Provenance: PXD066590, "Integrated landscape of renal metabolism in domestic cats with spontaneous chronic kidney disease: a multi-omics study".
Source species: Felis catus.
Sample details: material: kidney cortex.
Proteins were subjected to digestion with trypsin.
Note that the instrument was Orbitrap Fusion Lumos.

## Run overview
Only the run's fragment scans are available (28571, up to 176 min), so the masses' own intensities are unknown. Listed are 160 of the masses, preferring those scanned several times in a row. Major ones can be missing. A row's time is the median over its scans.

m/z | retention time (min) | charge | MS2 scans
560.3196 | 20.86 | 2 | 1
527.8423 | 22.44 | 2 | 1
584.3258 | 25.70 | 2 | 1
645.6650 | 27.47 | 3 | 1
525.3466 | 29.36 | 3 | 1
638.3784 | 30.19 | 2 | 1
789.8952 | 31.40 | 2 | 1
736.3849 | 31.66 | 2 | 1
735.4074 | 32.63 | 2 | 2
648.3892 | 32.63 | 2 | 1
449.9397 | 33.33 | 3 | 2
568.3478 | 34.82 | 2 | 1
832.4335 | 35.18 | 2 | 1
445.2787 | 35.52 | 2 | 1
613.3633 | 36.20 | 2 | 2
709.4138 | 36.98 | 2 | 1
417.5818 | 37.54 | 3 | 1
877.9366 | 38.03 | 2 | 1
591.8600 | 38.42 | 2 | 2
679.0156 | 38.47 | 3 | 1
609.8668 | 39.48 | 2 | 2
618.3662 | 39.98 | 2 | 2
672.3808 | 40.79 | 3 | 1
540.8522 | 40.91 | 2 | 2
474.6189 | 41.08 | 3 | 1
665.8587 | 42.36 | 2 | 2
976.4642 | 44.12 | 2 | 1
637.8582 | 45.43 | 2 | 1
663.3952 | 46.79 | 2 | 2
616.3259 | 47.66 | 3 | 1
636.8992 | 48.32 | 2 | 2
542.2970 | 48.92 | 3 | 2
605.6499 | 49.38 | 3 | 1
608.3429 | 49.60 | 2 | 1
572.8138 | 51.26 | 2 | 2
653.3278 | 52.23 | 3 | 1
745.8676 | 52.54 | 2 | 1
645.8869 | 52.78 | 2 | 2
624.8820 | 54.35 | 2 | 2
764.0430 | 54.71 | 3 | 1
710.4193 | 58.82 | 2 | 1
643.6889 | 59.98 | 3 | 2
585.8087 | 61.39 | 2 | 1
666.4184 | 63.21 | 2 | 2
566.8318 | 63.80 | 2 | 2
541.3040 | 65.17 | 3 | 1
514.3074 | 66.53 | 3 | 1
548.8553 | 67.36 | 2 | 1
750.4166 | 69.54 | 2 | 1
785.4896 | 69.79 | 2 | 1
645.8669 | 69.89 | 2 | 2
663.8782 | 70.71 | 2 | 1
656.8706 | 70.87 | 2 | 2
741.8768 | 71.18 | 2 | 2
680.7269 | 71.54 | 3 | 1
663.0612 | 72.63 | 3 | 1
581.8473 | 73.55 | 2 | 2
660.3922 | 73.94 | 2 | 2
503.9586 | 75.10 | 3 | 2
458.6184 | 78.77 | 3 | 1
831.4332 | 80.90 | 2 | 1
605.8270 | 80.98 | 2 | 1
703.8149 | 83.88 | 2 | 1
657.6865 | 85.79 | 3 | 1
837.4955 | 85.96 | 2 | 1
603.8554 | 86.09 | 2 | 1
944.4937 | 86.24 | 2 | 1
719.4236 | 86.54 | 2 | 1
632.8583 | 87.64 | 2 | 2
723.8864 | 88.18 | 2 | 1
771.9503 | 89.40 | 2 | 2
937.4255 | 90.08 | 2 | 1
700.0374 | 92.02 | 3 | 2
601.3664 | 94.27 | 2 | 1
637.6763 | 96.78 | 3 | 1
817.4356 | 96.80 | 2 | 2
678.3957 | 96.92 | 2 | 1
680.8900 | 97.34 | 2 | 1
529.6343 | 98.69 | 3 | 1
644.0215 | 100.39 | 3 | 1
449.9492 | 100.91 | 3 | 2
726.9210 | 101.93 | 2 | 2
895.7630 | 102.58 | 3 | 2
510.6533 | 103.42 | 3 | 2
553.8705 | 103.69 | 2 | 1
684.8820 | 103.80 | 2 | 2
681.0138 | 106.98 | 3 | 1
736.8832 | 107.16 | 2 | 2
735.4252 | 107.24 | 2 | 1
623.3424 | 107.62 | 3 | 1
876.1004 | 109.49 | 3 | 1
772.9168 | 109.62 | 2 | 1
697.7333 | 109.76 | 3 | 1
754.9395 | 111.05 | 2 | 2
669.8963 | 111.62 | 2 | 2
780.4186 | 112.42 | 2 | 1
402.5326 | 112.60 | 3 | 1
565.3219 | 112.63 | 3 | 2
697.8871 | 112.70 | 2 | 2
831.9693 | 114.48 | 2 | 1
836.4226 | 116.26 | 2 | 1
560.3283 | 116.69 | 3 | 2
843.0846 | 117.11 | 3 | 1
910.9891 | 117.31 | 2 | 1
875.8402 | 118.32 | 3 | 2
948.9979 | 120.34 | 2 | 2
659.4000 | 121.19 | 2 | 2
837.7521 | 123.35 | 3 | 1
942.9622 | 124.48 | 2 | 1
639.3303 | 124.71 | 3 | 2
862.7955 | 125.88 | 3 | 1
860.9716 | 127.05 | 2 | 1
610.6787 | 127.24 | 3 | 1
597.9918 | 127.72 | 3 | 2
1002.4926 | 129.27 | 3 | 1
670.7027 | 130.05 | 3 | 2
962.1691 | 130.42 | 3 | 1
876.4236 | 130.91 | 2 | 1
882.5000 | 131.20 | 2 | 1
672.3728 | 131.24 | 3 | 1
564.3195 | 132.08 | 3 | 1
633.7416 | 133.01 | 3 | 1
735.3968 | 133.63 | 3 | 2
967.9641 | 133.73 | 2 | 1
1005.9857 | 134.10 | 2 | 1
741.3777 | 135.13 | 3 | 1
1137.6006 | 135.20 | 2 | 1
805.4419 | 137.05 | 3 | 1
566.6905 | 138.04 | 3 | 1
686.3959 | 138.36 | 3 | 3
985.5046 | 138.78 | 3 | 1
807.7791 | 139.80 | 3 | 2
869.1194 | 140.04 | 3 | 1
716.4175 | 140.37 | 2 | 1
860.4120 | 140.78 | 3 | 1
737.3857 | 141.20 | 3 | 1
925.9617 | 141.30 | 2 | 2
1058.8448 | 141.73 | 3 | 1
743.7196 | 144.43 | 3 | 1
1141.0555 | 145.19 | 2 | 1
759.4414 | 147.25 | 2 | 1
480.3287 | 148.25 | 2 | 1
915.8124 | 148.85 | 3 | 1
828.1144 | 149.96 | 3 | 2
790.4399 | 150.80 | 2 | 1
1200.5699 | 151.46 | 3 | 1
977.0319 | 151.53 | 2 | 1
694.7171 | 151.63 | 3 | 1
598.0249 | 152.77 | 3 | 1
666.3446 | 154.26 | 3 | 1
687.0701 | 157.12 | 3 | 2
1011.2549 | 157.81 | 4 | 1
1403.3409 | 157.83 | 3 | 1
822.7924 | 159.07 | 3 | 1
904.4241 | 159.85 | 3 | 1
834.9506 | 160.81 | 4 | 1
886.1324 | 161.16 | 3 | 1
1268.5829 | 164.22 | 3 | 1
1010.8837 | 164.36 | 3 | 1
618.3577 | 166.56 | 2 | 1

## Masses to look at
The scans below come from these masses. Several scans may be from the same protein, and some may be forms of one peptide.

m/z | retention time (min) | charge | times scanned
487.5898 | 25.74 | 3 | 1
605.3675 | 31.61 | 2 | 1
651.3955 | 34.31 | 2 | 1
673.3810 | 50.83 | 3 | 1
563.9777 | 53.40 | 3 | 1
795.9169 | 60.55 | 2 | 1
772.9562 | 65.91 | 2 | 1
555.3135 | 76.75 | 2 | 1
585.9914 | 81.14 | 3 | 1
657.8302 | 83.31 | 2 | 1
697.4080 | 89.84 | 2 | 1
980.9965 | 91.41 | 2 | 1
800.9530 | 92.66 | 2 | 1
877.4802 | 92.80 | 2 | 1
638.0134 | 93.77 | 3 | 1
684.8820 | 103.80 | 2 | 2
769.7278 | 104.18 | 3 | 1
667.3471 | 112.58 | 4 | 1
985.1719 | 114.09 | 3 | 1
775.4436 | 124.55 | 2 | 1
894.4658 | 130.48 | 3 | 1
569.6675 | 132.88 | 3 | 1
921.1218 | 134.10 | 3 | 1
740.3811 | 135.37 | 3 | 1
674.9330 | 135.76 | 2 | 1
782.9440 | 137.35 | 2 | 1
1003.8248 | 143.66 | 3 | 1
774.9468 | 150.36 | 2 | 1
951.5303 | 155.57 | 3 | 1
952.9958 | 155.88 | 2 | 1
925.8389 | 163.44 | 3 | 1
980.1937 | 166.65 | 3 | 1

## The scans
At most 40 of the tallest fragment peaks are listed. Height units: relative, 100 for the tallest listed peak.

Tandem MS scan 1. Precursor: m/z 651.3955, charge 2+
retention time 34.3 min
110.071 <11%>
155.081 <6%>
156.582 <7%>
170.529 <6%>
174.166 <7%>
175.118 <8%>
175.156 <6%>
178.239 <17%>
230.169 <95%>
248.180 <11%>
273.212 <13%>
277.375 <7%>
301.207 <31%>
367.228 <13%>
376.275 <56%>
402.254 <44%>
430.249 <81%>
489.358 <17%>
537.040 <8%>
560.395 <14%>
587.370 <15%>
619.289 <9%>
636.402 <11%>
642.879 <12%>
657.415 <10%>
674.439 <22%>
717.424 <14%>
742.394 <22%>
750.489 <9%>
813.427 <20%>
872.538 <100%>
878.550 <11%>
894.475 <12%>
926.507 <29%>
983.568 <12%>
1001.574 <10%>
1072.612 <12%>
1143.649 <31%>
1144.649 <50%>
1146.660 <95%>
Likeliest peptide: [+229.1629]-AEPTNALK[+229.1629]
How sure: secure, 99%
From: PYD and CARD domain containing (PYCARD, A0ABI7YZT8)
Ion assignments: 872.538 (y6+) | 230.169 (tag ion) | 430.249 (b2+) | 376.275 (y1+) | 402.254 (a2+) | 301.207 (b1+) | 926.507 (b7+) | 674.439 (y4+) | 742.394 (b5+) | 813.427 (b6+) | 489.358 (y2+) | 560.395 (y3+) | 273.212 (a1+) | 983.568 (y7-H2O+) | 642.879 (p-NH3++) | 1001.574 (y7+) | 657.415 (y4-NH3+)

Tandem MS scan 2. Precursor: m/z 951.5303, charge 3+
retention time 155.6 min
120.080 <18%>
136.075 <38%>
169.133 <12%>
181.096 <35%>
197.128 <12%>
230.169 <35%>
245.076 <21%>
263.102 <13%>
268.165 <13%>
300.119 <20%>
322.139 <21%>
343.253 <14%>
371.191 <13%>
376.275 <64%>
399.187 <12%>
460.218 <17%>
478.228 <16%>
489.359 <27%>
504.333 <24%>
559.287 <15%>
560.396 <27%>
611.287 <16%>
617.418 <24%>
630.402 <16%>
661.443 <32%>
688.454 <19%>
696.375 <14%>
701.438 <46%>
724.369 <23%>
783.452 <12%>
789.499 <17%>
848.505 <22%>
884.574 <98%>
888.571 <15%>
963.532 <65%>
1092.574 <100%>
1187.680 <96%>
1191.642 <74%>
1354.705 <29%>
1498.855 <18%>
Likeliest peptide: [+229.1629]-LLSSAFDEVYPTLPSDVQTAIK[+229.1629]
How sure: secure, 99%
From: Importin N-terminal domain-containing protein (IPO5, A0ABI7YHW3)
Ion assignments: 1092.574 (b8+) | 1187.680 (y9+) | 1191.642 (b9+) | 963.532 (b7+) | 376.275 (y1+) | 701.438 (b5+) | 136.075 (immonium Y) | 230.169 (tag ion) | 661.443 (y4+) | 1354.705 (b10+) | 489.359 (y2+) | 560.396 (y3+) | 848.505 (b6+) | 245.076 (internal DE) | 300.119 (internal PSD) | 1498.855 (y12+) | 120.080 (immonium F) | 789.499 (y5+) | 630.402 (b4+) | 888.571 (y6+) | 343.253 (b1+) | 263.102 (internal FD) | 399.187 (internal PSDV)

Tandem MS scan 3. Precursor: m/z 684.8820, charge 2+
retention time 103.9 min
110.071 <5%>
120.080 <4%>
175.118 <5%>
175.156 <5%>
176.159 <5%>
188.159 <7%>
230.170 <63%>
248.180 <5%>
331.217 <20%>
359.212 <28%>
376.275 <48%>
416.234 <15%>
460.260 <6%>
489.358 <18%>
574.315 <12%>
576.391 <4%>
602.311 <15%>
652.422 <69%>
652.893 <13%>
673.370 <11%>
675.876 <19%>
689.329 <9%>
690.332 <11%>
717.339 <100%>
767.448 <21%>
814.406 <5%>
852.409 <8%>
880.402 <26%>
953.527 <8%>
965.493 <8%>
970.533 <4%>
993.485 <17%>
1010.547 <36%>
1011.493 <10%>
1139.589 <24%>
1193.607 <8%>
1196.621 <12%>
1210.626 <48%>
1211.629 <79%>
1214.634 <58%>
Likeliest peptide: [+229.1629]-EGWDYLK[+229.1629]
How sure: secure, 99%
From: MICOS complex subunit MIC13 (A0ABI7ZTI4)
Ion assignments: 717.339 (b4+) | 652.422 (y3+) | 230.170 (tag ion) | 376.275 (y1+) | 1010.547 (y6+) | 359.212 (b1+) | 880.402 (b5+) | 767.448 (y4+) | 331.217 (a1+) | 675.876 (p-H2O++) | 489.358 (y2+) | 993.485 (b6+) | 602.311 (b3+) | 416.234 (b2+) | 574.315 (a3+) | 965.493 (a6+) | 953.527 (y5+) | 852.409 (a5+)

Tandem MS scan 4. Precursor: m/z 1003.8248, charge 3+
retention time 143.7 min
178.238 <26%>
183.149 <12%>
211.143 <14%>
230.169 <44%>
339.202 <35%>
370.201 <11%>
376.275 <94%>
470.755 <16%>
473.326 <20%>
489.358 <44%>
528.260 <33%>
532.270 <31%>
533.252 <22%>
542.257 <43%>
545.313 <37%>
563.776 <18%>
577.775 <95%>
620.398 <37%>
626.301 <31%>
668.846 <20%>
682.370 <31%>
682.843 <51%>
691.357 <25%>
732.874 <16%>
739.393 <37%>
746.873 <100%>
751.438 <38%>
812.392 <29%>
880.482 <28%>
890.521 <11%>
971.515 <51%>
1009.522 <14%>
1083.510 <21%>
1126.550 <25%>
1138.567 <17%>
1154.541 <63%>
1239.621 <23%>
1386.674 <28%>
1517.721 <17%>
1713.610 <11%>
Likeliest peptide: [+229.1629]-VTDHGPSC[+57.0215]APLQMFTEEEMMIK[+229.1629]
How sure: secure, 99%
From: Short/branched chain specific acyl-CoA dehydrogenase, mitochondrial (ACADSB, A0ABI7X857)
Ion assignments: 746.873 (b12++) | 577.775 (b9++) | 376.275 (y1+) | 1154.541 (b9+) | 682.843 (b11++) | 489.358 (y2+) | 230.169 (tag ion) | 542.257 (b8++) | 751.438 (y4+) | 620.398 (y3+) | 739.393 (b5+) | 545.313 (b3+) | 339.202 (internal PLQ) | 682.370 (b4+) | 626.301 (b10++) | 812.392 (b13++) | 1386.674 (y9+) | 880.482 (y5+) | 1126.550 (a9+) | 1239.621 (y8+) | 533.252 (b8-H2O++) | 1083.510 (b8+) | 1138.567 (y7+) | 1517.721 (y10+) | 211.143 (internal PL) | 1009.522 (y6+) | 183.149 (internal PL-CO) | 370.201 (b5++)

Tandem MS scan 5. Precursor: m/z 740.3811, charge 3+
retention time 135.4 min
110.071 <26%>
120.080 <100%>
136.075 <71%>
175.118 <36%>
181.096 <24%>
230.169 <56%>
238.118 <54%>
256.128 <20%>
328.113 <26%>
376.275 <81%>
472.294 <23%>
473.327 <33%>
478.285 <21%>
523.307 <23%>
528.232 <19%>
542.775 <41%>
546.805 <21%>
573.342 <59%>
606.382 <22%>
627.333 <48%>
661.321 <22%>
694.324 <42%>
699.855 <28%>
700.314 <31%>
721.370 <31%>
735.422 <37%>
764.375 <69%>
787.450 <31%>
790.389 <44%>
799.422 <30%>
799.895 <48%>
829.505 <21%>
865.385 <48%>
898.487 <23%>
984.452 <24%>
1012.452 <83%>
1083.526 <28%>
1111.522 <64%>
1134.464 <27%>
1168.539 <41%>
Likeliest peptide: [+229.1629]-ELTPSSTDNFVEFM[+15.9949]K[+229.1629]
How sure: probable, 90%
From: Sulfotransferase (LOC101091113, A0ABI7XJ22)
Ion assignments: 120.080 (immonium F) | 376.275 (y1+) | 573.342 (b3+) | 230.169 (tag ion) | 735.422 (y4-CH4SO+) | 799.422 (y4+) | 523.307 (y2+) | 472.294 (b2+) | 898.487 (y5+) | 606.382 (y3-CH4SO+)

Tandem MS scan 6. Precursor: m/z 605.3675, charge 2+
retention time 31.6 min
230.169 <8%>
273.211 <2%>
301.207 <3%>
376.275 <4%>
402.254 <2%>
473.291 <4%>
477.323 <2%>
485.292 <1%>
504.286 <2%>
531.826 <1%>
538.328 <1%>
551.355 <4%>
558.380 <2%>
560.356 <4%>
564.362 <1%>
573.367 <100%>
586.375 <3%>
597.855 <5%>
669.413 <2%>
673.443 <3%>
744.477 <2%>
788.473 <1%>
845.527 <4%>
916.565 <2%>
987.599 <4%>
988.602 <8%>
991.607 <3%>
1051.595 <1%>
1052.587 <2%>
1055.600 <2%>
Likeliest peptide: [+229.1629]-ATALM[+15.9949]TK[+229.1629]
How sure: probable, 90%
From: Dehydrogenase/reductase SDR family member 4 (LOC101098145, A0ABI7ZW35)
Ion assignments: 573.367 (p-CH4SO++) | 230.169 (tag ion) | 376.275 (y1+) | 473.291 (b3+) | 845.527 (y6-CH4SO+) | 560.356 (y3-CH4SO+) | 301.207 (b1+) | 586.375 (b4+) | 673.443 (y4-CH4SO+) | 477.323 (y2+) | 273.211 (a1+) | 558.380 (a4+) | 402.254 (b2+) | 669.413 (b5-CH4SO+) | 744.477 (y5-CH4SO+)

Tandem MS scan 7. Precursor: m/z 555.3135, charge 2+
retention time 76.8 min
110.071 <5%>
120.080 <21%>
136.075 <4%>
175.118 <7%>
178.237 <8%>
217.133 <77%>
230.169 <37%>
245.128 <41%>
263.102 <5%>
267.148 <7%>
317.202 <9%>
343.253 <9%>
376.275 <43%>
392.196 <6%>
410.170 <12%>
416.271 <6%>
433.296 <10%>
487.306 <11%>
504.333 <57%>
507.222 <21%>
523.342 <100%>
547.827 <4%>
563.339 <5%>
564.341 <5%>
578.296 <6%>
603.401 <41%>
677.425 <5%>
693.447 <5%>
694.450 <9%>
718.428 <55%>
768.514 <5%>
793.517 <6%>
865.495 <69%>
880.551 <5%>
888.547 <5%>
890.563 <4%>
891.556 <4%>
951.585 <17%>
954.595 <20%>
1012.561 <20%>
Likeliest peptide: FPDFVQK[+229.1629]
How sure: favoured, 75%
Lower-ranked matches: FPFDVQK[+229.1629] - outside chance, 15%
The peaks leave doubt about the order of one residue pair.
From: ERCC excision repair 6 like 2 (ERCC6L2, A0ABI7WE86), if the peptide is right
Ion assignments, assuming the first: 217.133 (a2+) | 865.495 (y5+) | 504.333 (y2+) | 376.275 (y1+) | 603.401 (y3+) | 245.128 (b2+) | 230.169 (tag ion) | 120.080 (immonium F) | 507.222 (b4+) | 487.306 (y2-NH3+) | 263.102 (internal DF)

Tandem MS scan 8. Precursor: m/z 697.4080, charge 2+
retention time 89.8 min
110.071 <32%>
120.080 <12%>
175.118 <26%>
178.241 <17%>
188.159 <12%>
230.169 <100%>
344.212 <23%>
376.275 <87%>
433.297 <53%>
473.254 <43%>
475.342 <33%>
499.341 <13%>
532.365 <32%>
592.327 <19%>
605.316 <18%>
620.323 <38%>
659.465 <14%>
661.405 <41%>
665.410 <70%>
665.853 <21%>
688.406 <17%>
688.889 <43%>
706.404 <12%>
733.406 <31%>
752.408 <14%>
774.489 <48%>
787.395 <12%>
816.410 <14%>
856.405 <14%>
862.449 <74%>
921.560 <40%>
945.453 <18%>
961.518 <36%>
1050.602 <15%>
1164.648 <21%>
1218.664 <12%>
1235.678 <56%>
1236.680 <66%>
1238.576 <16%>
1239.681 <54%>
Likeliest peptide: [+229.1629]-NEFLEVGK[+229.1629]
How sure: secure, 99%
From: Eukaryotic translation initiation factor 3 subunit A (EIF3A, A0ABI7WQT7)
Ion assignments: 230.169 (tag ion) | 376.275 (y1+) | 862.449 (b5+) | 433.297 (y2+) | 774.489 (y5+) | 688.889 (p-NH3++) | 473.254 (b2+) | 661.405 (y4+) | 921.560 (y6+) | 620.323 (b3+) | 961.518 (b6+) | 532.365 (y3+) | 733.406 (b4+) | 344.212 (b1+) | 592.327 (a3+) | 688.406 (p-H2O++) | 1050.602 (y7+) | 120.080 (immonium F)

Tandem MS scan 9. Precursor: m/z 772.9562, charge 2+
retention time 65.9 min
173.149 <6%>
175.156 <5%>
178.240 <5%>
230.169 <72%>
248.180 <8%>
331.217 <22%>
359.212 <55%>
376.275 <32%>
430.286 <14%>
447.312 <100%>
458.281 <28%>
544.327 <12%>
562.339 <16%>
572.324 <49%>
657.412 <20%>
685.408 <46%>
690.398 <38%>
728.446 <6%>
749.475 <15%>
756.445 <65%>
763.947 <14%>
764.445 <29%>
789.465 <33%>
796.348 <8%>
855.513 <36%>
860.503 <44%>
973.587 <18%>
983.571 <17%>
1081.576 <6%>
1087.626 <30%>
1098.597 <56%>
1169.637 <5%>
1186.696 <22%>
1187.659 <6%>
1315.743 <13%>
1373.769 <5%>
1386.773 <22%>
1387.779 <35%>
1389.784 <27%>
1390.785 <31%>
Likeliest peptide: [+229.1629]-EVNLAVQDAK[+229.1629]
How sure: secure, 99%
From: Aldehyde dehydrogenase domain-containing protein (ALDH9A1, A0ABI7W1M2)
Ion assignments: 447.312 (y2+) | 230.169 (tag ion) | 756.445 (b5+) | 1098.597 (b8+) | 359.212 (b1+) | 572.324 (b3+) | 685.408 (b4+) | 860.503 (y6+) | 690.398 (y4+) | 855.513 (b6+) | 789.465 (y5+) | 376.275 (y1+) | 1087.626 (y8+) | 764.445 (p-NH3++) | 458.281 (b2+) | 1186.696 (y9+) | 331.217 (a1+) | 657.412 (a4+) | 973.587 (y7+) | 983.571 (b7+) | 562.339 (y3+) | 430.286 (a2+) | 763.947 (p-H2O++) | 544.327 (y3-H2O+) | 728.446 (a5+) | 1081.576 (b8-NH3+) | 1169.637 (b9+)

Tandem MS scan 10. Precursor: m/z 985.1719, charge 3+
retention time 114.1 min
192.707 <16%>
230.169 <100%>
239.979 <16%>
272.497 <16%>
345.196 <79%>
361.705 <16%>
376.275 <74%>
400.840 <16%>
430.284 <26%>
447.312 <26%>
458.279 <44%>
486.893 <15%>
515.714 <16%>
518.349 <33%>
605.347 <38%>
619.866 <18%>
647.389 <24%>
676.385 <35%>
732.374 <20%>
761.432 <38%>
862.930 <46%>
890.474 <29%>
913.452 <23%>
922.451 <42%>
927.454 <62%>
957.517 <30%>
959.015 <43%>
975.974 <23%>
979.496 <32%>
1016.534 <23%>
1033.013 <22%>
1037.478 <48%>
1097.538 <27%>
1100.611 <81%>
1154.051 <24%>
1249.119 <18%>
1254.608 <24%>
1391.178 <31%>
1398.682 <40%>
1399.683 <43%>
Likeliest peptide: [+229.1629]-DIFAMDDK[+229.1629]SENEPIENEAAK[+229.1629]
How sure: secure, 99%
From: Succinate--CoA ligase [GDP-forming] subunit beta, mitochondrial (SUCLG2, A0ABI7W7C0)
Ion assignments: 230.169 (tag ion) | 1100.611 (y8+) | 345.196 (b1+) | 376.275 (y1+) | 927.454 (b12++) | 1037.478 (b7+) | 862.930 (b11++) | 458.279 (b2+) | 959.015 (y13++) | 922.451 (b6+) | 605.347 (b3+) | 761.432 (y5+) | 676.385 (b4+) | 518.349 (y3+) | 979.496 (p-NH3+++) | 890.474 (y6+) | 447.312 (y2+) | 430.284 (a2+) | 647.389 (y4+) | 1154.051 (b16++) | 1016.534 (y14++) | 975.974 (b13++)

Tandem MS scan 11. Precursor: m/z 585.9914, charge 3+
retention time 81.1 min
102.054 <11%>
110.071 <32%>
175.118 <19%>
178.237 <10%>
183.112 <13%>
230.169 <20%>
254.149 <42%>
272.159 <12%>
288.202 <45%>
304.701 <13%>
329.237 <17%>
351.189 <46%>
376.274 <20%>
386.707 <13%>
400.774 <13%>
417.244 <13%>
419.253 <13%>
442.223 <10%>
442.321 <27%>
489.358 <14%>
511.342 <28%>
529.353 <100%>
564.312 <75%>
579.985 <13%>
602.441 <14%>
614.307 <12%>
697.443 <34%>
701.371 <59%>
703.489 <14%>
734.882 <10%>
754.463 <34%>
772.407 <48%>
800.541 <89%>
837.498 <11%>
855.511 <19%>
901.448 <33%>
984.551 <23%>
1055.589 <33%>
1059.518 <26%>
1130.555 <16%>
Likeliest peptide: [+229.1629]-VLSPAGTEAHFELR
How sure: secure, 99%
From: Ig-like domain-containing protein (A1BG, A0ABI8APP3)
Ion assignments: 529.353 (b3+) | 564.312 (y4+) | 701.371 (y5+) | 772.407 (y6+) | 351.189 (y5++) | 288.202 (y2+) | 754.463 (b6+) | 697.443 (b5+) | 901.448 (y7+) | 1055.589 (b9+) | 110.071 (immonium H) | 511.342 (b3-H2O+) | 442.321 (b2+) | 1059.518 (y9+) | 984.551 (b8+) | 230.169 (tag ion) | 175.118 (y1+) | 855.511 (b7+) | 329.237 (b1+) | 1130.555 (y10+) | 386.707 (y6++) | 417.244 (y3+) | 579.985 (p-H2O+++) | 614.307 (y11++) | 102.054 (immonium E) | 837.498 (b7-H2O+) | 442.223 (y7-H2O++) | 734.882 (b12++)

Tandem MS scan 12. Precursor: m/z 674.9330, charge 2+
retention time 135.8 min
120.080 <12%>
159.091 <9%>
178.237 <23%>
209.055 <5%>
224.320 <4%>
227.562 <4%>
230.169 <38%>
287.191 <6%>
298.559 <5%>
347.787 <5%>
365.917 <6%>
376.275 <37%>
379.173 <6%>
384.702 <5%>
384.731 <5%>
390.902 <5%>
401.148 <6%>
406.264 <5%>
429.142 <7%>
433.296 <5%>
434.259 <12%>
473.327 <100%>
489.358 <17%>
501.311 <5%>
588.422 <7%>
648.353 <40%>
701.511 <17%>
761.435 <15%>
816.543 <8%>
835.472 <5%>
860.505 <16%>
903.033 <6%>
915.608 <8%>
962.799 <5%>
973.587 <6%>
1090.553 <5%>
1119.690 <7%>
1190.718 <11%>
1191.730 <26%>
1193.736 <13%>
Likeliest peptide: [+229.1629]-GFVDLVIK[+229.1629]
How sure: secure, 99%
From: NADH-cytochrome b5 reductase (CYB5R3, A0A1W7GKK0)
Ion assignments: 648.353 (b4+) | 230.169 (tag ion) | 376.275 (y1+) | 701.511 (y4+) | 489.358 (y2+) | 860.505 (b6+) | 761.435 (b5+) | 120.080 (immonium F) | 434.259 (b2+) | 915.608 (y6+) | 816.543 (y5+) | 588.422 (y3+) | 973.587 (b7+) | 287.191 (b1+) | 406.264 (a2+)

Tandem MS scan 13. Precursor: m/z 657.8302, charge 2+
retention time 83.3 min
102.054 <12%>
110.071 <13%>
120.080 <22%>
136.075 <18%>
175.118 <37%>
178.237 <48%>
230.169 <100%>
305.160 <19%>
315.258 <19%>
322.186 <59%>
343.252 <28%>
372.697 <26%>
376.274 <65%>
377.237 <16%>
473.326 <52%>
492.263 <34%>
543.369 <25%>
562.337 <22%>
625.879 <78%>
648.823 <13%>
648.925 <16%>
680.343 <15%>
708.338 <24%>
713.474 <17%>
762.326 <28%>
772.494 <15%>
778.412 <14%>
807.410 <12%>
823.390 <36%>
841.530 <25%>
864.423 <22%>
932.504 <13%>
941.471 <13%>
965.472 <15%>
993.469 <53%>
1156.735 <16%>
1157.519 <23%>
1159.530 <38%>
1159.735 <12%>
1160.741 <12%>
Likeliest peptide: [+229.1629]-FDSEVGEFR
How sure: secure, 99%
From: MHC class II antigen beta chain (Feca-DRB, C6ZK80)
Ion assignments: 230.169 (tag ion) | 322.186 (y2+) | 993.469 (b7+) | 175.118 (y1+) | 823.390 (y7+) | 492.263 (b2+) | 708.338 (b4+) | 864.423 (b6+) | 120.080 (immonium F) | 305.160 (y2-NH3+) | 377.237 (b1+) | 680.343 (a4+) | 965.472 (a7+) | 648.823 (p-H2O++) | 102.054 (immonium E) | 807.410 (b5+)

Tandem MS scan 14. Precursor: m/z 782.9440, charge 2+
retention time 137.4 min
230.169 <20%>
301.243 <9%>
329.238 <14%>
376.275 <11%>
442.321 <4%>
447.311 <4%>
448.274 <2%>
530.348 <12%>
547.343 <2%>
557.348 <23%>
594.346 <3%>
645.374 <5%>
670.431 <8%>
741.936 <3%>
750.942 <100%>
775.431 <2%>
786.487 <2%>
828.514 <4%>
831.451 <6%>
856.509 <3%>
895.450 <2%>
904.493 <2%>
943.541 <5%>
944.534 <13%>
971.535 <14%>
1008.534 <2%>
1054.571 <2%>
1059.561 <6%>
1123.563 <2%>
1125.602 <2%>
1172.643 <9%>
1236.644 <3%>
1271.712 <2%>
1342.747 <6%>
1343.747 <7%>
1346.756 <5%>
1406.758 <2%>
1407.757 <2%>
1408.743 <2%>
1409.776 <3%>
Likeliest peptide: [+229.1629]-VIDLWDM[+15.9949]AK[+229.1629]
How sure: secure, 99%
From: LDL receptor related protein associated protein 1 (LRPAP1, A0ABI7ZB08)
Ion assignments: 750.942 (p-CH4SO++) | 557.348 (b3+) | 230.169 (tag ion) | 971.535 (b6+) | 329.238 (b1+) | 944.534 (y6-CH4SO+) | 530.348 (y3-CH4SO+) | 376.275 (y1+) | 1172.643 (y8-CH4SO+) | 301.243 (a1+) | 670.431 (b4+) | 831.451 (y5-CH4SO+) | 1059.561 (y7-CH4SO+) | 645.374 (y4-CH4SO+) | 943.541 (a6+) | 442.321 (b2+) | 828.514 (a5+) | 447.311 (y2+) | 856.509 (b5+) | 594.346 (y3+) | 1236.644 (y8+) | 1008.534 (y6+) | 1054.571 (b7-CH4SO+) | 1123.563 (y7+) | 895.450 (y5+)

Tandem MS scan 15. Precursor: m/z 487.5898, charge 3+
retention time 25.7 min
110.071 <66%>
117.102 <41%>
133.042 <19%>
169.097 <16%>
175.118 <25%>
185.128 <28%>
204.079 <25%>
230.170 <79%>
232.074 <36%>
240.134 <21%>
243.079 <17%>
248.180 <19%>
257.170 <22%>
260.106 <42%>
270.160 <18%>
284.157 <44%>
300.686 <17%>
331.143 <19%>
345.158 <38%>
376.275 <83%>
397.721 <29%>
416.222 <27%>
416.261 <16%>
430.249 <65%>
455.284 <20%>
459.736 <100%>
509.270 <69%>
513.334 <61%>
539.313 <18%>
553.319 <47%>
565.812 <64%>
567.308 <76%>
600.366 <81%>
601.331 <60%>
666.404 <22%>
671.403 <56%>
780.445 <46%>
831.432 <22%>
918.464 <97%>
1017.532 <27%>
Likeliest peptide: VC[+57.0215]ALVSC[+57.0215]ASHK[+229.1629]
How sure: secure, 99%
From: NADP-dependent oxidoreductase domain-containing protein (AKR1B1, A0ABI7WVV4)
Ion assignments: 459.736 (y6++) | 918.464 (y6+) | 376.275 (y1+) | 600.366 (y3+) | 230.170 (tag ion) | 509.270 (y7++) | 110.071 (immonium H) | 565.812 (y8++) | 513.334 (y2+) | 601.331 (y9++) | 671.403 (y4+) | 260.106 (b2+) | 345.158 (internal C[+57.0215]AL) | 232.074 (internal C[+57.0215]A) | 185.128 (internal AL) | 416.222 (y5++) | 1017.532 (y7+) | 204.079 (internal C[+57.0215]A-CO) | 831.432 (y5+) | 257.170 (y2++) | 331.143 (b3+) | 133.042 (immonium C(cam)) | 300.686 (y3++)

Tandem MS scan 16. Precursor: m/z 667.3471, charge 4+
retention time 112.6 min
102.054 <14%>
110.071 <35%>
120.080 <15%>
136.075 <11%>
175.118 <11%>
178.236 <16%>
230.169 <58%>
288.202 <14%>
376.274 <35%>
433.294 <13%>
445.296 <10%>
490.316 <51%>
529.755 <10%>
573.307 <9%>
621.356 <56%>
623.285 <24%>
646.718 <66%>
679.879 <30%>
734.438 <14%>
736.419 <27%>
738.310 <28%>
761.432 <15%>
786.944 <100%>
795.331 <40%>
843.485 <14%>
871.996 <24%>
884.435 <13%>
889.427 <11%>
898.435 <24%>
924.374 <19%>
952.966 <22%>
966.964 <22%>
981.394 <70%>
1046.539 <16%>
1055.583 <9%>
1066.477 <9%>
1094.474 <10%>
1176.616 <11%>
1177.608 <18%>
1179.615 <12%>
Likeliest peptide: [+229.1629]-YDDN[+0.9840]GEGITLFRPSHLMNK[+229.1629]
How sure: secure, 99%
From: Protein disulfide-isomerase (PDIA3, A0ABI8ACP4)
Ion assignments: 786.944 (y11++) | 981.394 (b7+) | 230.169 (tag ion) | 621.356 (y3+) | 490.316 (y2+) | 795.331 (b5+) | 376.274 (y1+) | 110.071 (immonium H) | 679.879 (y9++) | 738.310 (b4+) | 736.419 (y10++) | 871.996 (y13++) | 898.435 (b14++) | 623.285 (b3+) | 966.964 (b15++) | 924.374 (b6+) | 120.080 (immonium F) | 843.485 (y12++) | 734.438 (y4+) | 102.054 (immonium E) | 889.427 (b14-H2O++) | 136.075 (immonium Y) | 1094.474 (b8+) | 1055.583 (y7+) | 1066.477 (a8+)

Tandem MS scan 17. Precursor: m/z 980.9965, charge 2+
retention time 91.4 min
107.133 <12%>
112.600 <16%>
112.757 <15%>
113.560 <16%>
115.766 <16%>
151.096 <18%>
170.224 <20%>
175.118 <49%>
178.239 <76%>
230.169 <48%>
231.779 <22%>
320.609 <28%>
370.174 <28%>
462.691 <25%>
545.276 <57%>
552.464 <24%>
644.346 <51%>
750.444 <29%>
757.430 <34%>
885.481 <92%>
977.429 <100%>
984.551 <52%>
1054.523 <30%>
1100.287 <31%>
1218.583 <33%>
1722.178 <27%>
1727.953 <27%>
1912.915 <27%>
Likeliest peptide: [+229.1629]-GEEVLQVPMSSTSPDR
How sure: probable, 90%
From: Ig-like domain-containing protein (A1BG, A0ABI8APP3)
Ion assignments: 977.429 (y9+) | 885.481 (b6+) | 545.276 (b3+) | 984.551 (b7+) | 644.346 (b4+) | 175.118 (y1+) | 230.169 (tag ion) | 757.430 (b5+) | 370.174 (y3-NH3+)

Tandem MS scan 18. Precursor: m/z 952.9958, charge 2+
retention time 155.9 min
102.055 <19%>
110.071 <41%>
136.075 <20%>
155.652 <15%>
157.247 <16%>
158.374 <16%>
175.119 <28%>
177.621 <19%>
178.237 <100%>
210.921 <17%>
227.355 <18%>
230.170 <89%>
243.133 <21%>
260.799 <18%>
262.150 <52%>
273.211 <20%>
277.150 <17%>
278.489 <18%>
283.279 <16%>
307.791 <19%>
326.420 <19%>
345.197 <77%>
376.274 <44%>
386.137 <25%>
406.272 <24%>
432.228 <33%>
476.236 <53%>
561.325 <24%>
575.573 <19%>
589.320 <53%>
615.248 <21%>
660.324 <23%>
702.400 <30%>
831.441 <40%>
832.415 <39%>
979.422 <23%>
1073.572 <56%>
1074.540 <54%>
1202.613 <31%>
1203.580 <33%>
Likeliest peptide: [+229.1629]-DMLLELEEQLAESR
How sure: secure, 99%
From: LRR binding FLII interacting protein 1 (LRRFIP1, A0ABI7WZS2)
Ion assignments: 230.170 (tag ion) | 345.197 (b1+) | 1073.572 (b7+) | 1074.540 (y9+) | 476.236 (b2+) | 589.320 (b3+) | 262.150 (y2+) | 831.441 (b5+) | 832.415 (y7+) | 1203.580 (y10+) | 1202.613 (b8+) | 702.400 (b4+) | 175.119 (y1+) | 561.325 (a3+) | 243.133 (internal LE) | 102.055 (immonium E)

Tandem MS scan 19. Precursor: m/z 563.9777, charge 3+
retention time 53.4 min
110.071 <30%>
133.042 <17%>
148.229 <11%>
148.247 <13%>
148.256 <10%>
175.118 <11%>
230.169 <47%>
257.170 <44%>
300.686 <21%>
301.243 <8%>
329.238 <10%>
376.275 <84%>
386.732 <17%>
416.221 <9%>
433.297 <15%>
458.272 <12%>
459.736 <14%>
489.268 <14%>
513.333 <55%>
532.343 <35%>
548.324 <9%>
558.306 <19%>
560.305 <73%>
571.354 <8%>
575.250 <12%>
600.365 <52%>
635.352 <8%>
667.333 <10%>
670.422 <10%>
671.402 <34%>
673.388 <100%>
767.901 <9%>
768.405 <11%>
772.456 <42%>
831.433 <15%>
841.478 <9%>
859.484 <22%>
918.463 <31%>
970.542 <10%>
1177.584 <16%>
Relative to scan 15, the neutral mass is about 229.16 Da heavier. Shared peaks include scan 15's y2++, y3+, y3++, y4+, y5+, y5++, y6+ and y6++. Moved by the same mass: scan 15's b2+ to 489.268, b3+ to 560.305.
Likeliest peptide: [+229.1629]-VC[+57.0215]ALVSC[+57.0215]ASHK[+229.1629]
How sure: secure, 99%
From: NADP-dependent oxidoreductase domain-containing protein (AKR1B1, A0ABI7WVV4)
Ion assignments: 673.388 (b4+) | 376.275 (y1+) | 560.305 (b3+) | 513.333 (y2+) | 600.365 (y3+) | 230.169 (tag ion) | 257.170 (y2++) | 772.456 (b5+) | 671.402 (y4+) | 918.463 (y6+) | 110.071 (immonium H) | 859.484 (b6+) | 300.686 (y3++) | 133.042 (immonium C(cam)) | 1177.584 (b9+) | 831.433 (y5+) | 459.736 (y6++) | 489.268 (b2+) | 329.238 (b1+) | 841.478 (b6-H2O+) | 416.221 (y5++) | 301.243 (a1+)

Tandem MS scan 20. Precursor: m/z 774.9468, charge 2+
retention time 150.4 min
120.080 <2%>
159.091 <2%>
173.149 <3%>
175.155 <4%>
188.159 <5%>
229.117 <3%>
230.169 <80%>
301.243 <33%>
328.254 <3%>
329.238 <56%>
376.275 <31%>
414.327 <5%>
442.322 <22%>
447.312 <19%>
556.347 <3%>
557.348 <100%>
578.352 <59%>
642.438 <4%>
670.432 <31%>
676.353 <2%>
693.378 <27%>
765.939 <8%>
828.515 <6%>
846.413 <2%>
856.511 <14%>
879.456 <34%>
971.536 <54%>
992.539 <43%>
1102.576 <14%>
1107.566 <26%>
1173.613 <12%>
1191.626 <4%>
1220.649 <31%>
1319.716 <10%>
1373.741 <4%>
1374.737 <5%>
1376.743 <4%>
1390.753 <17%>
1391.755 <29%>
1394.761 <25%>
Against scan 14, the neutral mass is about 15.99 Da lighter. Shared peaks include that scan's b1+, b2+, b3+, b4+, b5+, b6+, y1+ and y2+. Moved by the same mass: that scan's y3+ to 578.352, y5+ to 879.456, y6+ to 992.539, y7+ to 1107.566, y8+ to 1220.649.
Likeliest peptide: [+229.1629]-VIDLWDMAK[+229.1629]
How sure: secure, 99%
From: LDL receptor related protein associated protein 1 (LRPAP1, A0ABI7ZB08)
Ion assignments: 557.348 (b3+) | 230.169 (tag ion) | 578.352 (y3+) | 329.238 (b1+) | 971.536 (b6+) | 992.539 (y6+) | 879.456 (y5+) | 301.243 (a1+) | 670.432 (b4+) | 1220.649 (y8+) | 376.275 (y1+) | 693.378 (y4+) | 1107.566 (y7+) | 442.322 (b2+) | 447.312 (y2+) | 856.511 (b5+) | 1102.576 (b7+) | 1173.613 (b8+) | 765.939 (p-H2O++) | 828.515 (a5+) | 414.327 (a2+) | 642.438 (a4+) | 229.117 (internal ID) | 676.353 (y4-NH3+) | 159.091 (immonium W)

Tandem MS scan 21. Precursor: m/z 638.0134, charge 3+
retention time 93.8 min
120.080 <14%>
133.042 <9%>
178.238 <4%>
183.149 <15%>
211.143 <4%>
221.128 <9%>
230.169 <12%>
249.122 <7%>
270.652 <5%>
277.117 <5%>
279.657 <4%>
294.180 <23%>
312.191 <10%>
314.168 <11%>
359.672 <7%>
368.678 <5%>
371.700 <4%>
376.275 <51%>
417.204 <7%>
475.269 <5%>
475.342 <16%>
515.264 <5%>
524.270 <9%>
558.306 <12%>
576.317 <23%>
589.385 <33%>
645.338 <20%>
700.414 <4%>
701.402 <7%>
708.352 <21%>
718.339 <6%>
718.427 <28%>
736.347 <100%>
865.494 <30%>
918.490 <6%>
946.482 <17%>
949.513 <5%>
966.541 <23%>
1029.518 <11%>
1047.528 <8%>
Likeliest peptide: [+229.1629]-ASSTC[+57.0215]PLTFENVK[+229.1629]
How sure: secure, 99%
From: Short/branched chain specific acyl-CoA dehydrogenase, mitochondrial (ACADSB, A0ABI7X857)
Ion assignments: 736.347 (b5+) | 376.275 (y1+) | 589.385 (y3+) | 865.494 (y5+) | 718.427 (y4+) | 966.541 (y6+) | 294.180 (internal PLT-H2O) | 576.317 (b4+) | 708.352 (a5+) | 946.482 (b7+) | 475.342 (y2+) | 183.149 (internal PL-CO) | 120.080 (immonium F) | 558.306 (b4-H2O+) | 230.169 (tag ion) | 1029.518 (b8-H2O+) | 312.191 (internal PLT) | 133.042 (immonium C(cam)) | 221.128 (internal TF-CO) | 1047.528 (b8+) | 249.122 (internal TF) | 701.402 (y4-NH3+) | 918.490 (a7+) | 718.339 (b5-H2O+) | 475.269 (b3+) | 277.117 (internal FE) | 949.513 (y6-NH3+) | 700.414 (y4-H2O+) | 211.143 (internal PL)

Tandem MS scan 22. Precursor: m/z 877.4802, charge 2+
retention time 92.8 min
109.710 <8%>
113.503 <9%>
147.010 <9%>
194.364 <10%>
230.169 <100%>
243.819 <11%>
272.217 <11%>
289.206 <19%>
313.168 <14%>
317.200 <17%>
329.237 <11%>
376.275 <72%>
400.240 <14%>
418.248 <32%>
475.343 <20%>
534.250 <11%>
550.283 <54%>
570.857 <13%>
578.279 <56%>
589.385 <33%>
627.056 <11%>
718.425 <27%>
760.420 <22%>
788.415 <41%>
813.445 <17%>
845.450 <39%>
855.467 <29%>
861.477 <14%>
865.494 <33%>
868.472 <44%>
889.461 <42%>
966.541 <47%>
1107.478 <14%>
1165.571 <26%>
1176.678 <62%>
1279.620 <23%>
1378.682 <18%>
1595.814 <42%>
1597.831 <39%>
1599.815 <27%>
Relative to scan 21, this peptide measures about 158.07 Da lighter. The peaks in common include that scan's y1+, y2+, y3+, y4+, y5+ and y6+. Shifted by that mass: that scan's b3+ to 317.200 (b1+ here), b4+ to 418.248 (b2+ here), b5+ to 578.279 (b3+ here), b7+ to 788.415 (b5+ here), b8+ to 889.461 (b6+ here).
Likeliest peptide: [+229.1629]-STC[+57.0215]PLTFENVK[+229.1629]
How sure: secure, 99%
From: Short/branched chain specific acyl-CoA dehydrogenase, mitochondrial (ACADSB, A0ABI7X857)
Ion assignments: 230.169 (tag ion) | 376.275 (y1+) | 1176.678 (y8+) | 578.279 (b3+) | 550.283 (a3+) | 966.541 (y6+) | 868.472 (p-H2O++) | 889.461 (b6+) | 788.415 (b5+) | 589.385 (y3+) | 865.494 (y5+) | 418.248 (b2+) | 718.425 (y4+) | 1165.571 (b8+) | 1279.620 (b9+) | 760.420 (a5+) | 475.343 (y2+) | 289.206 (a1+) | 1378.682 (b10+) | 317.200 (b1+) | 400.240 (b2-H2O+)

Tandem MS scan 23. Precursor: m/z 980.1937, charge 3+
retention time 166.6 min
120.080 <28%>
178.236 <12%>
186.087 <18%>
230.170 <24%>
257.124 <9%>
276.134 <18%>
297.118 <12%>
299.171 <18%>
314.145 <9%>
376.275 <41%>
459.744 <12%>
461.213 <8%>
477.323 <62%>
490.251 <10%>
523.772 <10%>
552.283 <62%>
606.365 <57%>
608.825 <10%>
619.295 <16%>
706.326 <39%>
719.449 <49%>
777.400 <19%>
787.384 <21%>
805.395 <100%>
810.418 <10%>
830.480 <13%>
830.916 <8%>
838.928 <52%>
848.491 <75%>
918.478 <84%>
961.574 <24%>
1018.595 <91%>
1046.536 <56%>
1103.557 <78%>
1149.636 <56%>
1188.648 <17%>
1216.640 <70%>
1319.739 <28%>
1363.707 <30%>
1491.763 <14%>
Likeliest peptide: [+229.1629]-MEESVIQGLFQQGLMGIEIETK[+229.1629]
How sure: secure, 99%
From: Short/branched chain specific acyl-CoA dehydrogenase, mitochondrial (ACADSB, A0ABI7X857)
Ion assignments: 805.395 (b5+) | 1018.595 (y7+) | 918.478 (b6+) | 1103.557 (b8+) | 848.491 (y5+) | 1216.640 (b9+) | 477.323 (y2+) | 606.365 (y3+) | 1046.536 (b7+) | 1149.636 (y8+) | 719.449 (y4+) | 376.275 (y1+) | 706.326 (b4+) | 1363.707 (b10+) | 120.080 (immonium F) | 1319.739 (y10+) | 961.574 (y6+) | 230.170 (tag ion) | 787.384 (b5-H2O+) | 777.400 (a5+) | 276.134 (internal FQ) | 186.087 (internal QG) | 299.171 (internal IQG) | 1188.648 (a9+) | 619.295 (b3+) | 1491.763 (b11+) | 830.480 (y5-H2O+) | 490.251 (b2+) | 257.124 (internal QQ) | 314.145 (internal QQG) | 461.213 (internal FQQG)

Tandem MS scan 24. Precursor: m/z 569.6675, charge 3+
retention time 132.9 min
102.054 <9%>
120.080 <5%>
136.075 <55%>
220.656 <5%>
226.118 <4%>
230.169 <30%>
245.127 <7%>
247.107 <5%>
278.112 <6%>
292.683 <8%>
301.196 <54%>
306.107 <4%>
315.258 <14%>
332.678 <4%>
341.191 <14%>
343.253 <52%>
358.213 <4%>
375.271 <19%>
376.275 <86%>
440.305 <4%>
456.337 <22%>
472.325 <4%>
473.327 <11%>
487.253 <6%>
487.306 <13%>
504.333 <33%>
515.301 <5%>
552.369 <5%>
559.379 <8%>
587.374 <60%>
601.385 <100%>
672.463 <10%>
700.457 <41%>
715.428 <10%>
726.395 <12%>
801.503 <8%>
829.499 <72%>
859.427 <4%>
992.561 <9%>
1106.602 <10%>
Likeliest peptide: [+229.1629]-IPFIEYNPQK[+229.1629]
How sure: secure, 99%
From: Sulfotransferase (LOC101091113, A0ABI7XJ22)
Ion assignments: 601.385 (y3+) | 376.275 (y1+) | 829.499 (b5+) | 587.374 (b3+) | 136.075 (immonium Y) | 301.196 (y3++) | 343.253 (b1+) | 700.457 (b4+) | 504.333 (y2+) | 230.169 (tag ion) | 315.258 (a1+) | 487.306 (y2-NH3+) | 672.463 (a4+) | 715.428 (y4+) | 1106.602 (b7+) | 992.561 (b6+) | 102.054 (immonium E) | 292.683 (y3-NH3++) | 801.503 (a5+) | 559.379 (a3+) | 245.127 (internal PF) | 278.112 (internal YN) | 487.253 (internal PFIE) | 120.080 (immonium F) | 226.118 (internal PQ) | 358.213 (y4++) | 440.305 (b2+)

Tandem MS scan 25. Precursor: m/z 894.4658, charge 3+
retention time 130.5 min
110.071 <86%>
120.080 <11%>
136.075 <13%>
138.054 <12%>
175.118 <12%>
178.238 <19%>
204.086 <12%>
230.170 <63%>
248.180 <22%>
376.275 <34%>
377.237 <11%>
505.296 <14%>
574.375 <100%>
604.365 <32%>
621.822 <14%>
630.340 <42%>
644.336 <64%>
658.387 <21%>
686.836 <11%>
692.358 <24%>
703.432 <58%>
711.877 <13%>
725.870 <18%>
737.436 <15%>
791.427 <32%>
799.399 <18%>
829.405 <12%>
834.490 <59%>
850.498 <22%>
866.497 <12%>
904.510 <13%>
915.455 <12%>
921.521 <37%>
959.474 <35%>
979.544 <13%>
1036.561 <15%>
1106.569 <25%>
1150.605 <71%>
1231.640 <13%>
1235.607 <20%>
Likeliest peptide: [+229.1629]-QFVVFEGNHYFYSPYPTK[+229.1629]
How sure: probable, 95%
From: Dolichyl-diphosphooligosaccharide--protein glycosyltransferase subunit 1 (RPN1, A0ABI7X082)
Ion assignments: 574.375 (y3+) | 110.071 (immonium H) | 1150.605 (b8+) | 644.336 (b9++) | 230.170 (tag ion) | 834.490 (y5+) | 703.432 (b4+) | 921.521 (y6+) | 376.275 (y1+) | 604.365 (b3+) | 850.498 (b5+) | 725.870 (b10++) | 799.399 (b11++) | 1036.561 (b7+) | 737.436 (y4+) | 505.296 (b2+) | 1231.640 (y8+) | 979.544 (b6+) | 136.075 (immonium Y) | 120.080 (immonium F)

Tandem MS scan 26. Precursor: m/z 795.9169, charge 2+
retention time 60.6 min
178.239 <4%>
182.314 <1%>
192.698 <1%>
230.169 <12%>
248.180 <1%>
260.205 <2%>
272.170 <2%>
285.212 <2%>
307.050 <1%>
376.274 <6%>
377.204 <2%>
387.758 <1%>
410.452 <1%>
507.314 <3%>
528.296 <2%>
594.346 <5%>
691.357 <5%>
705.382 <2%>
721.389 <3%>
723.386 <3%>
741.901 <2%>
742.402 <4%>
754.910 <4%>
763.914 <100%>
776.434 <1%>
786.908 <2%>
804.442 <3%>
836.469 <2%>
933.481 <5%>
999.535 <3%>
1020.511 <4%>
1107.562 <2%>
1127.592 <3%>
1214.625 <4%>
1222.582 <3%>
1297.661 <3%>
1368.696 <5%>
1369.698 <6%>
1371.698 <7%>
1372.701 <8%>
Likeliest peptide: [+229.1629]-M[+15.9949]SQYLESMK[+229.1629]
How sure: probable, 90%
From: NADH-cytochrome b5 reductase (CYB5R3, A0A1W7GKK0)
Ion assignments: 763.914 (p-CH4SO++) | 230.169 (tag ion) | 376.274 (y1+) | 691.357 (b4-CH4SO+) | 933.481 (b6-CH4SO+) | 594.346 (y3+) | 1214.625 (y8+) | 1020.511 (b7-CH4SO+) | 723.386 (y4+) | 1127.592 (y7+) | 999.535 (y6+) | 804.442 (b5-CH4SO+) | 507.314 (y2+) | 528.296 (b3-CH4SO+) | 836.469 (y5+) | 786.908 (p-H2O++) | 705.382 (y4-H2O+) | 377.204 (b1+)

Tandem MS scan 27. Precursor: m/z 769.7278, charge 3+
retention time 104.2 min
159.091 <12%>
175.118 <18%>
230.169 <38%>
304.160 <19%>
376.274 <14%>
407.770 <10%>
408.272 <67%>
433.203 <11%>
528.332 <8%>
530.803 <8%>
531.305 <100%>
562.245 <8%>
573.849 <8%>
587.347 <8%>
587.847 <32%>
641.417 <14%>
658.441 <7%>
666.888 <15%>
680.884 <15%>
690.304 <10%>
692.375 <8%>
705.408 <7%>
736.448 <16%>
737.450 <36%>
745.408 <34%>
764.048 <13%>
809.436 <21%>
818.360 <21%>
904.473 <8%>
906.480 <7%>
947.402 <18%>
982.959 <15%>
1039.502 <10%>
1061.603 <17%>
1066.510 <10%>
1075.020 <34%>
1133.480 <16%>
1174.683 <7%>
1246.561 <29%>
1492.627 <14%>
Likeliest peptide: [+229.1629]-IK[+229.1629]DMDLWEQQEEER
How sure: secure, 99%
From: Eukaryotic translation initiation factor 3 subunit A (EIF3A, A0ABI7WQT7)
Ion assignments: 531.305 (b5++) | 408.272 (b3++) | 230.169 (tag ion) | 745.408 (b8++) | 587.847 (b6++) | 1246.561 (y9+) | 818.360 (y6+) | 809.436 (b9++) | 304.160 (y2+) | 175.118 (y1+) | 947.402 (y7+) | 1061.603 (b5+) | 1133.480 (y8+) | 680.884 (b7++) | 982.959 (y13++) | 1492.627 (y11+) | 764.048 (p-NH3+++) | 159.091 (immonium W) | 433.203 (y3+) | 690.304 (y5+) | 562.245 (y4+) | 1174.683 (b6+)

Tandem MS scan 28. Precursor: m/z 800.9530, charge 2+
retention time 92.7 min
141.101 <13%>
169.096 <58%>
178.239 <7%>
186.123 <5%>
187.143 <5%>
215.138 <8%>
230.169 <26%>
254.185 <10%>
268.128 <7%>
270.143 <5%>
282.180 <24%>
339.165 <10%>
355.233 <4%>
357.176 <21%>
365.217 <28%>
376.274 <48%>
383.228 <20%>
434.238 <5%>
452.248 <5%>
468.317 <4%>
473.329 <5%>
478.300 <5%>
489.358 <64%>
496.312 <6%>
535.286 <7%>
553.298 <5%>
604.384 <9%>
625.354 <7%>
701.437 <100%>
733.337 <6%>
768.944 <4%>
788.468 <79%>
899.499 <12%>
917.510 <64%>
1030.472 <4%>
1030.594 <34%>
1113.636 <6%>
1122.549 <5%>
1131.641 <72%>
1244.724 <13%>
Likeliest peptide: STPAITLESPDIK[+229.1629]
How sure: secure, 99%
From: NADH-cytochrome b5 reductase (CYB5R3, A0A1W7GKK0)
Ion assignments: 701.437 (y4+) | 788.468 (y5+) | 1131.641 (y8+) | 917.510 (y6+) | 489.358 (y2+) | 169.096 (internal PA) | 376.274 (y1+) | 1030.594 (y7+) | 230.169 (tag ion) | 282.180 (internal PAI) | 357.176 (b4+) | 383.228 (internal TPAI) | 141.101 (internal PA-CO) | 1244.724 (y9+) | 899.499 (y6-H2O+) | 339.165 (b4-H2O+) | 604.384 (y3+) | 215.138 (internal IT) | 625.354 (internal PAITLE) | 268.128 (b3-H2O+) | 496.312 (internal PAITL) | 1113.636 (y8-H2O+) | 553.298 (b6-H2O+) | 270.143 (internal TPA) | 187.143 (internal IT-CO) | 452.248 (b5-H2O+)

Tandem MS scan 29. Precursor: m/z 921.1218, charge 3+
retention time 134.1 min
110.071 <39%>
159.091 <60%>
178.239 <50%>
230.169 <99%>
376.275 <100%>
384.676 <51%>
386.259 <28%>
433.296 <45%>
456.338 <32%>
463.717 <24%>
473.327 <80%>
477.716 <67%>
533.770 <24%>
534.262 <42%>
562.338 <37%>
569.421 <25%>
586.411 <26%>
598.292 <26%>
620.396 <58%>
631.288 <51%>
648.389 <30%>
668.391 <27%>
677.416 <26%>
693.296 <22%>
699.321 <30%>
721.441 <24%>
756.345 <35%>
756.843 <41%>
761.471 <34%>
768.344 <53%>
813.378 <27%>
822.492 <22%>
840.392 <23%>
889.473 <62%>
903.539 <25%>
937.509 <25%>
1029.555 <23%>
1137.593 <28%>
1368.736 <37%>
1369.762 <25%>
Likeliest peptide: [+229.1629]-VAAHEAEEESDNIAEDFLEGK[+229.1629]
How sure: secure, 99%
From: VPS37 C-terminal domain-containing protein (VPS37A, A0ABI7YBA3)
Ion assignments: 376.275 (y1+) | 230.169 (tag ion) | 433.296 (y2+) | 756.843 (b12++ isotope) | 110.071 (immonium H) | 562.338 (y3+) | 756.345 (b12++) | 699.321 (b11++) | 1137.593 (y8+) | 598.292 (b9++) | 533.770 (b8++) | 822.492 (y5+)

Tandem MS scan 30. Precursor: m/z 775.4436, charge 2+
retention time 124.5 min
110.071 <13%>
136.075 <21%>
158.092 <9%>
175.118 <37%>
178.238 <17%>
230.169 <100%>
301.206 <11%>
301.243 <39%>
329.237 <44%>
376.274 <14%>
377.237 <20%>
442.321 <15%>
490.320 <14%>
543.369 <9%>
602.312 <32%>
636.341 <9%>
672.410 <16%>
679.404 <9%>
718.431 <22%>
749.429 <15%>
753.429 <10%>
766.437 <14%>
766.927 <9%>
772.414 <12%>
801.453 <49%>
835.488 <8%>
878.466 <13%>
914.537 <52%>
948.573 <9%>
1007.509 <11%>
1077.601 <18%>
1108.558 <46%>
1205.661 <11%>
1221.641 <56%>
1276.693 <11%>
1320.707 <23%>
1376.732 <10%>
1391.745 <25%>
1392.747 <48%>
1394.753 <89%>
Likeliest peptide: [+229.1629]-VLTEELYQAVR
How sure: secure, 99%
From: PYD and CARD domain containing (PYCARD, A0ABI7YZT8)
Ion assignments: 230.169 (tag ion) | 1221.641 (y10+) | 914.537 (b6+) | 801.453 (b5+) | 1108.558 (y9+) | 329.237 (b1+) | 301.243 (a1+) | 175.118 (y1+) | 136.075 (immonium Y) | 1077.601 (b7+) | 672.410 (b4+) | 442.321 (b2+) | 749.429 (y6+) | 766.437 (p-H2O++) | 878.466 (y7+) | 1205.661 (b8+) | 1276.693 (b9+) | 1007.509 (y8+) | 636.341 (y5+) | 543.369 (b3+) | 158.092 (y1-NH3+) | 766.927 (p-NH3++)

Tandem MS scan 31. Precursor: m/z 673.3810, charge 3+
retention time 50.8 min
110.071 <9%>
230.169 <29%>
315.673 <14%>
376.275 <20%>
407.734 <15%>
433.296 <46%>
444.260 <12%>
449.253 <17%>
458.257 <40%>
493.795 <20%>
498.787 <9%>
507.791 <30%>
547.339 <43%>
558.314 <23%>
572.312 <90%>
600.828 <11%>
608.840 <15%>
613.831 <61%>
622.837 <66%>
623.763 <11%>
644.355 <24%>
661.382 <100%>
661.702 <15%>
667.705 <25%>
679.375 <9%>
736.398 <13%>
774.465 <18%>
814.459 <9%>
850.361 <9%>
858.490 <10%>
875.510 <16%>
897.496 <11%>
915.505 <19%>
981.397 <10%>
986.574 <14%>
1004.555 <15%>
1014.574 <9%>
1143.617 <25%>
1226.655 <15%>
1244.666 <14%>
Likeliest peptide: [+229.1629]-RDEIATVETINNGK[+229.1629]
How sure: secure, 99%
From: Aldehyde dehydrogenase domain-containing protein (ALDH9A1, A0ABI7W1M2)
Ion assignments: 661.382 (y4+) | 572.312 (b8++) | 622.837 (b9++) | 613.831 (b9-H2O++) | 433.296 (y2+) | 547.339 (y3+) | 458.257 (b6++) | 507.791 (b7++) | 230.169 (tag ion) | 667.705 (p-NH3+++) | 1143.617 (b8+) | 644.355 (y4-NH3+) | 376.275 (y1+) | 915.505 (b6+) | 774.465 (y5+) | 449.253 (b6-H2O++) | 875.510 (y6+) | 1004.555 (y7+) | 1226.655 (b9-H2O+) | 407.734 (b5++) | 986.574 (a7+) | 315.673 (b3++) | 1244.666 (b9+) | 736.398 (b11++) | 897.496 (b6-H2O+) | 858.490 (y6-NH3+) | 814.459 (b5+) | 1014.574 (b7+) | 679.375 (b10++) | 498.787 (b7-H2O++)

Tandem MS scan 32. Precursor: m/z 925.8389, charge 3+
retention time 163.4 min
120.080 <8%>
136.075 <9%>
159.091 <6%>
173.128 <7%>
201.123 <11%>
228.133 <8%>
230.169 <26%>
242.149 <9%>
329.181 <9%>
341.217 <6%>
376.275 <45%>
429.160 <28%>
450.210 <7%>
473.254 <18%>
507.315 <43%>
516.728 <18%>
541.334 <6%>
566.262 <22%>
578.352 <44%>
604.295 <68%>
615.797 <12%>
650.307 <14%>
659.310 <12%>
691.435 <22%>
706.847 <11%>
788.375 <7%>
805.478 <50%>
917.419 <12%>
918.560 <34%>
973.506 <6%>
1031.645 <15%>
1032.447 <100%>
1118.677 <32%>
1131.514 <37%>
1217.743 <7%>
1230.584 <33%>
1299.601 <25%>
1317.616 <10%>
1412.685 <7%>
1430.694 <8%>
Likeliest peptide: [+229.1629]-QDMPSEDVVSLQVSLINLAMK[+229.1629]
How sure: secure, 99%
From: Vacuolar protein sorting-associated protein 35 (VPS35, A0ABI7W6R7)
Ion assignments: 1032.447 (b7+) | 604.295 (b3+) | 805.478 (y5+) | 376.275 (y1+) | 578.352 (y3+) | 507.315 (y2+) | 1131.514 (b8+) | 918.560 (y6+) | 1230.584 (b9+) | 1118.677 (y8+) | 429.160 (internal PSED) | 230.169 (tag ion) | 1299.601 (b10-H2O+) | 691.435 (y4+) | 473.254 (b2+) | 1031.645 (y7+) | 917.419 (b6+) | 201.123 (internal SL) | 1317.616 (b10+) | 329.181 (internal SLQ) | 242.149 (internal LQ) | 1430.694 (b11+) | 228.133 (internal QV) | 1217.743 (y9+) | 1412.685 (b11-H2O+) | 788.375 (b5+) | 173.128 (internal SL-CO) | 341.217 (internal LQV)

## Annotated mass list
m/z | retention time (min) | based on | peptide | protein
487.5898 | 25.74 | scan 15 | VC[+57.0215]ALVSC[+57.0215]ASHK[+229.1629] | AKR1B1
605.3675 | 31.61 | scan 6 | [+229.1629]-ATALM[+15.9949]TK[+229.1629] | Dehydrogenase/reductase SDR family member 4 (A0ABI7ZW35)
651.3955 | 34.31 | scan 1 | [+229.1629]-AEPTNALK[+229.1629] | PYCARD
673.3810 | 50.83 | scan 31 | [+229.1629]-RDEIATVETINNGK[+229.1629] | ALDH9A1
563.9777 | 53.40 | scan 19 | [+229.1629]-VC[+57.0215]ALVSC[+57.0215]ASHK[+229.1629] | AKR1B1
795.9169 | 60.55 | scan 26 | [+229.1629]-M[+15.9949]SQYLESMK[+229.1629] | CYB5R3
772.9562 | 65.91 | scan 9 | [+229.1629]-EVNLAVQDAK[+229.1629] | ALDH9A1
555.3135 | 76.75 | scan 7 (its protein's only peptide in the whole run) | FPDFVQK[+229.1629] (uncertain) | ERCC6L2, if the peptide is right (rests on one peptide)
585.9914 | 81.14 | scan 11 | [+229.1629]-VLSPAGTEAHFELR | A1BG
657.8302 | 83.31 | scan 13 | [+229.1629]-FDSEVGEFR | Feca-DRB
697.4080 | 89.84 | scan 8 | [+229.1629]-NEFLEVGK[+229.1629] | EIF3A
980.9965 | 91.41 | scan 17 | [+229.1629]-GEEVLQVPMSSTSPDR | A1BG
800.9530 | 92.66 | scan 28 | STPAITLESPDIK[+229.1629] | CYB5R3
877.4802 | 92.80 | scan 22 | [+229.1629]-STC[+57.0215]PLTFENVK[+229.1629] | ACADSB
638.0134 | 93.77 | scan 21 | [+229.1629]-ASSTC[+57.0215]PLTFENVK[+229.1629] | ACADSB
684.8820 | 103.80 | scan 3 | [+229.1629]-EGWDYLK[+229.1629] | MICOS complex subunit MIC13 (A0ABI7ZTI4)
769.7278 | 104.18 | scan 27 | [+229.1629]-IK[+229.1629]DMDLWEQQEEER | EIF3A
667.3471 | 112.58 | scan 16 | [+229.1629]-YDDN[+0.9840]GEGITLFRPSHLMNK[+229.1629] | PDIA3
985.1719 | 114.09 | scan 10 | [+229.1629]-DIFAMDDK[+229.1629]SENEPIENEAAK[+229.1629] | SUCLG2
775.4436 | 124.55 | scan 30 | [+229.1629]-VLTEELYQAVR | PYCARD
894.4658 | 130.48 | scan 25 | [+229.1629]-QFVVFEGNHYFYSPYPTK[+229.1629] | RPN1
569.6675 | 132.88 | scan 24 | [+229.1629]-IPFIEYNPQK[+229.1629] | Sulfotransferase (A0ABI7XJ22)
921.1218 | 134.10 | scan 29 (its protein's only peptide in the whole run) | [+229.1629]-VAAHEAEEESDNIAEDFLEGK[+229.1629] | VPS37A (rests on one peptide)
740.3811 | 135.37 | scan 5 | [+229.1629]-ELTPSSTDNFVEFM[+15.9949]K[+229.1629] | Sulfotransferase (A0ABI7XJ22)
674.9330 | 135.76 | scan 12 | [+229.1629]-GFVDLVIK[+229.1629] | CYB5R3
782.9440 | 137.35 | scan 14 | [+229.1629]-VIDLWDM[+15.9949]AK[+229.1629] | LRPAP1
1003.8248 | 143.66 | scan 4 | [+229.1629]-VTDHGPSC[+57.0215]APLQMFTEEEMMIK[+229.1629] | ACADSB
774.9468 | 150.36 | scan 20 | [+229.1629]-VIDLWDMAK[+229.1629] | LRPAP1
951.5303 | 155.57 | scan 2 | [+229.1629]-LLSSAFDEVYPTLPSDVQTAIK[+229.1629] | IPO5
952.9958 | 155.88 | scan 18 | [+229.1629]-DMLLELEEQLAESR | LRRFIP1
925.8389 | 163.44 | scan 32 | [+229.1629]-QDMPSEDVVSLQVSLINLAMK[+229.1629] | VPS35
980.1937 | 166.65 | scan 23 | [+229.1629]-MEESVIQGLFQQGLMGIEIETK[+229.1629] | ACADSB

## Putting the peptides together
- Scans 1 and 30: 2 peptides of PYD and CARD domain containing (PYCARD, A0ABI7YZT8). These scans cover residues 140-158 of its 195 residues.
- Scans 4, 21, 22 and 23: 4 peptides of Short/branched chain specific acyl-CoA dehydrogenase, mitochondrial (ACADSB, A0ABI7X857). These scans cover residues 80-101, 125-146 and 293-305 of its 468 residues.
- Scans 5 and 24: 2 peptides of Sulfotransferase (LOC101091113, A0ABI7XJ22). These scans cover residues 94-103 and 155-169 of its 308 residues.
- Scans 8 and 27: 2 peptides of Eukaryotic translation initiation factor 3 subunit A (EIF3A, A0ABI7WQT7). These scans cover residues 16-23 and 719-732 of its 1376 residues.
- Scans 9 and 31: 2 peptides of Aldehyde dehydrogenase domain-containing protein (ALDH9A1, A0ABI7W1M2). These scans cover residues 74-83 and 112-125 of its 518 residues.
- Scans 11 and 17: 2 peptides of Ig-like domain-containing protein (A1BG, A0ABI8APP3). These scans cover residues 250-265 and 357-370 of its 503 residues.
- Scans 12, 26 and 28: 3 peptides of NADH-cytochrome b5 reductase (CYB5R3, A0A1W7GKK0). These scans cover residues 7-19, 81-88 and 104-112 of its 278 residues.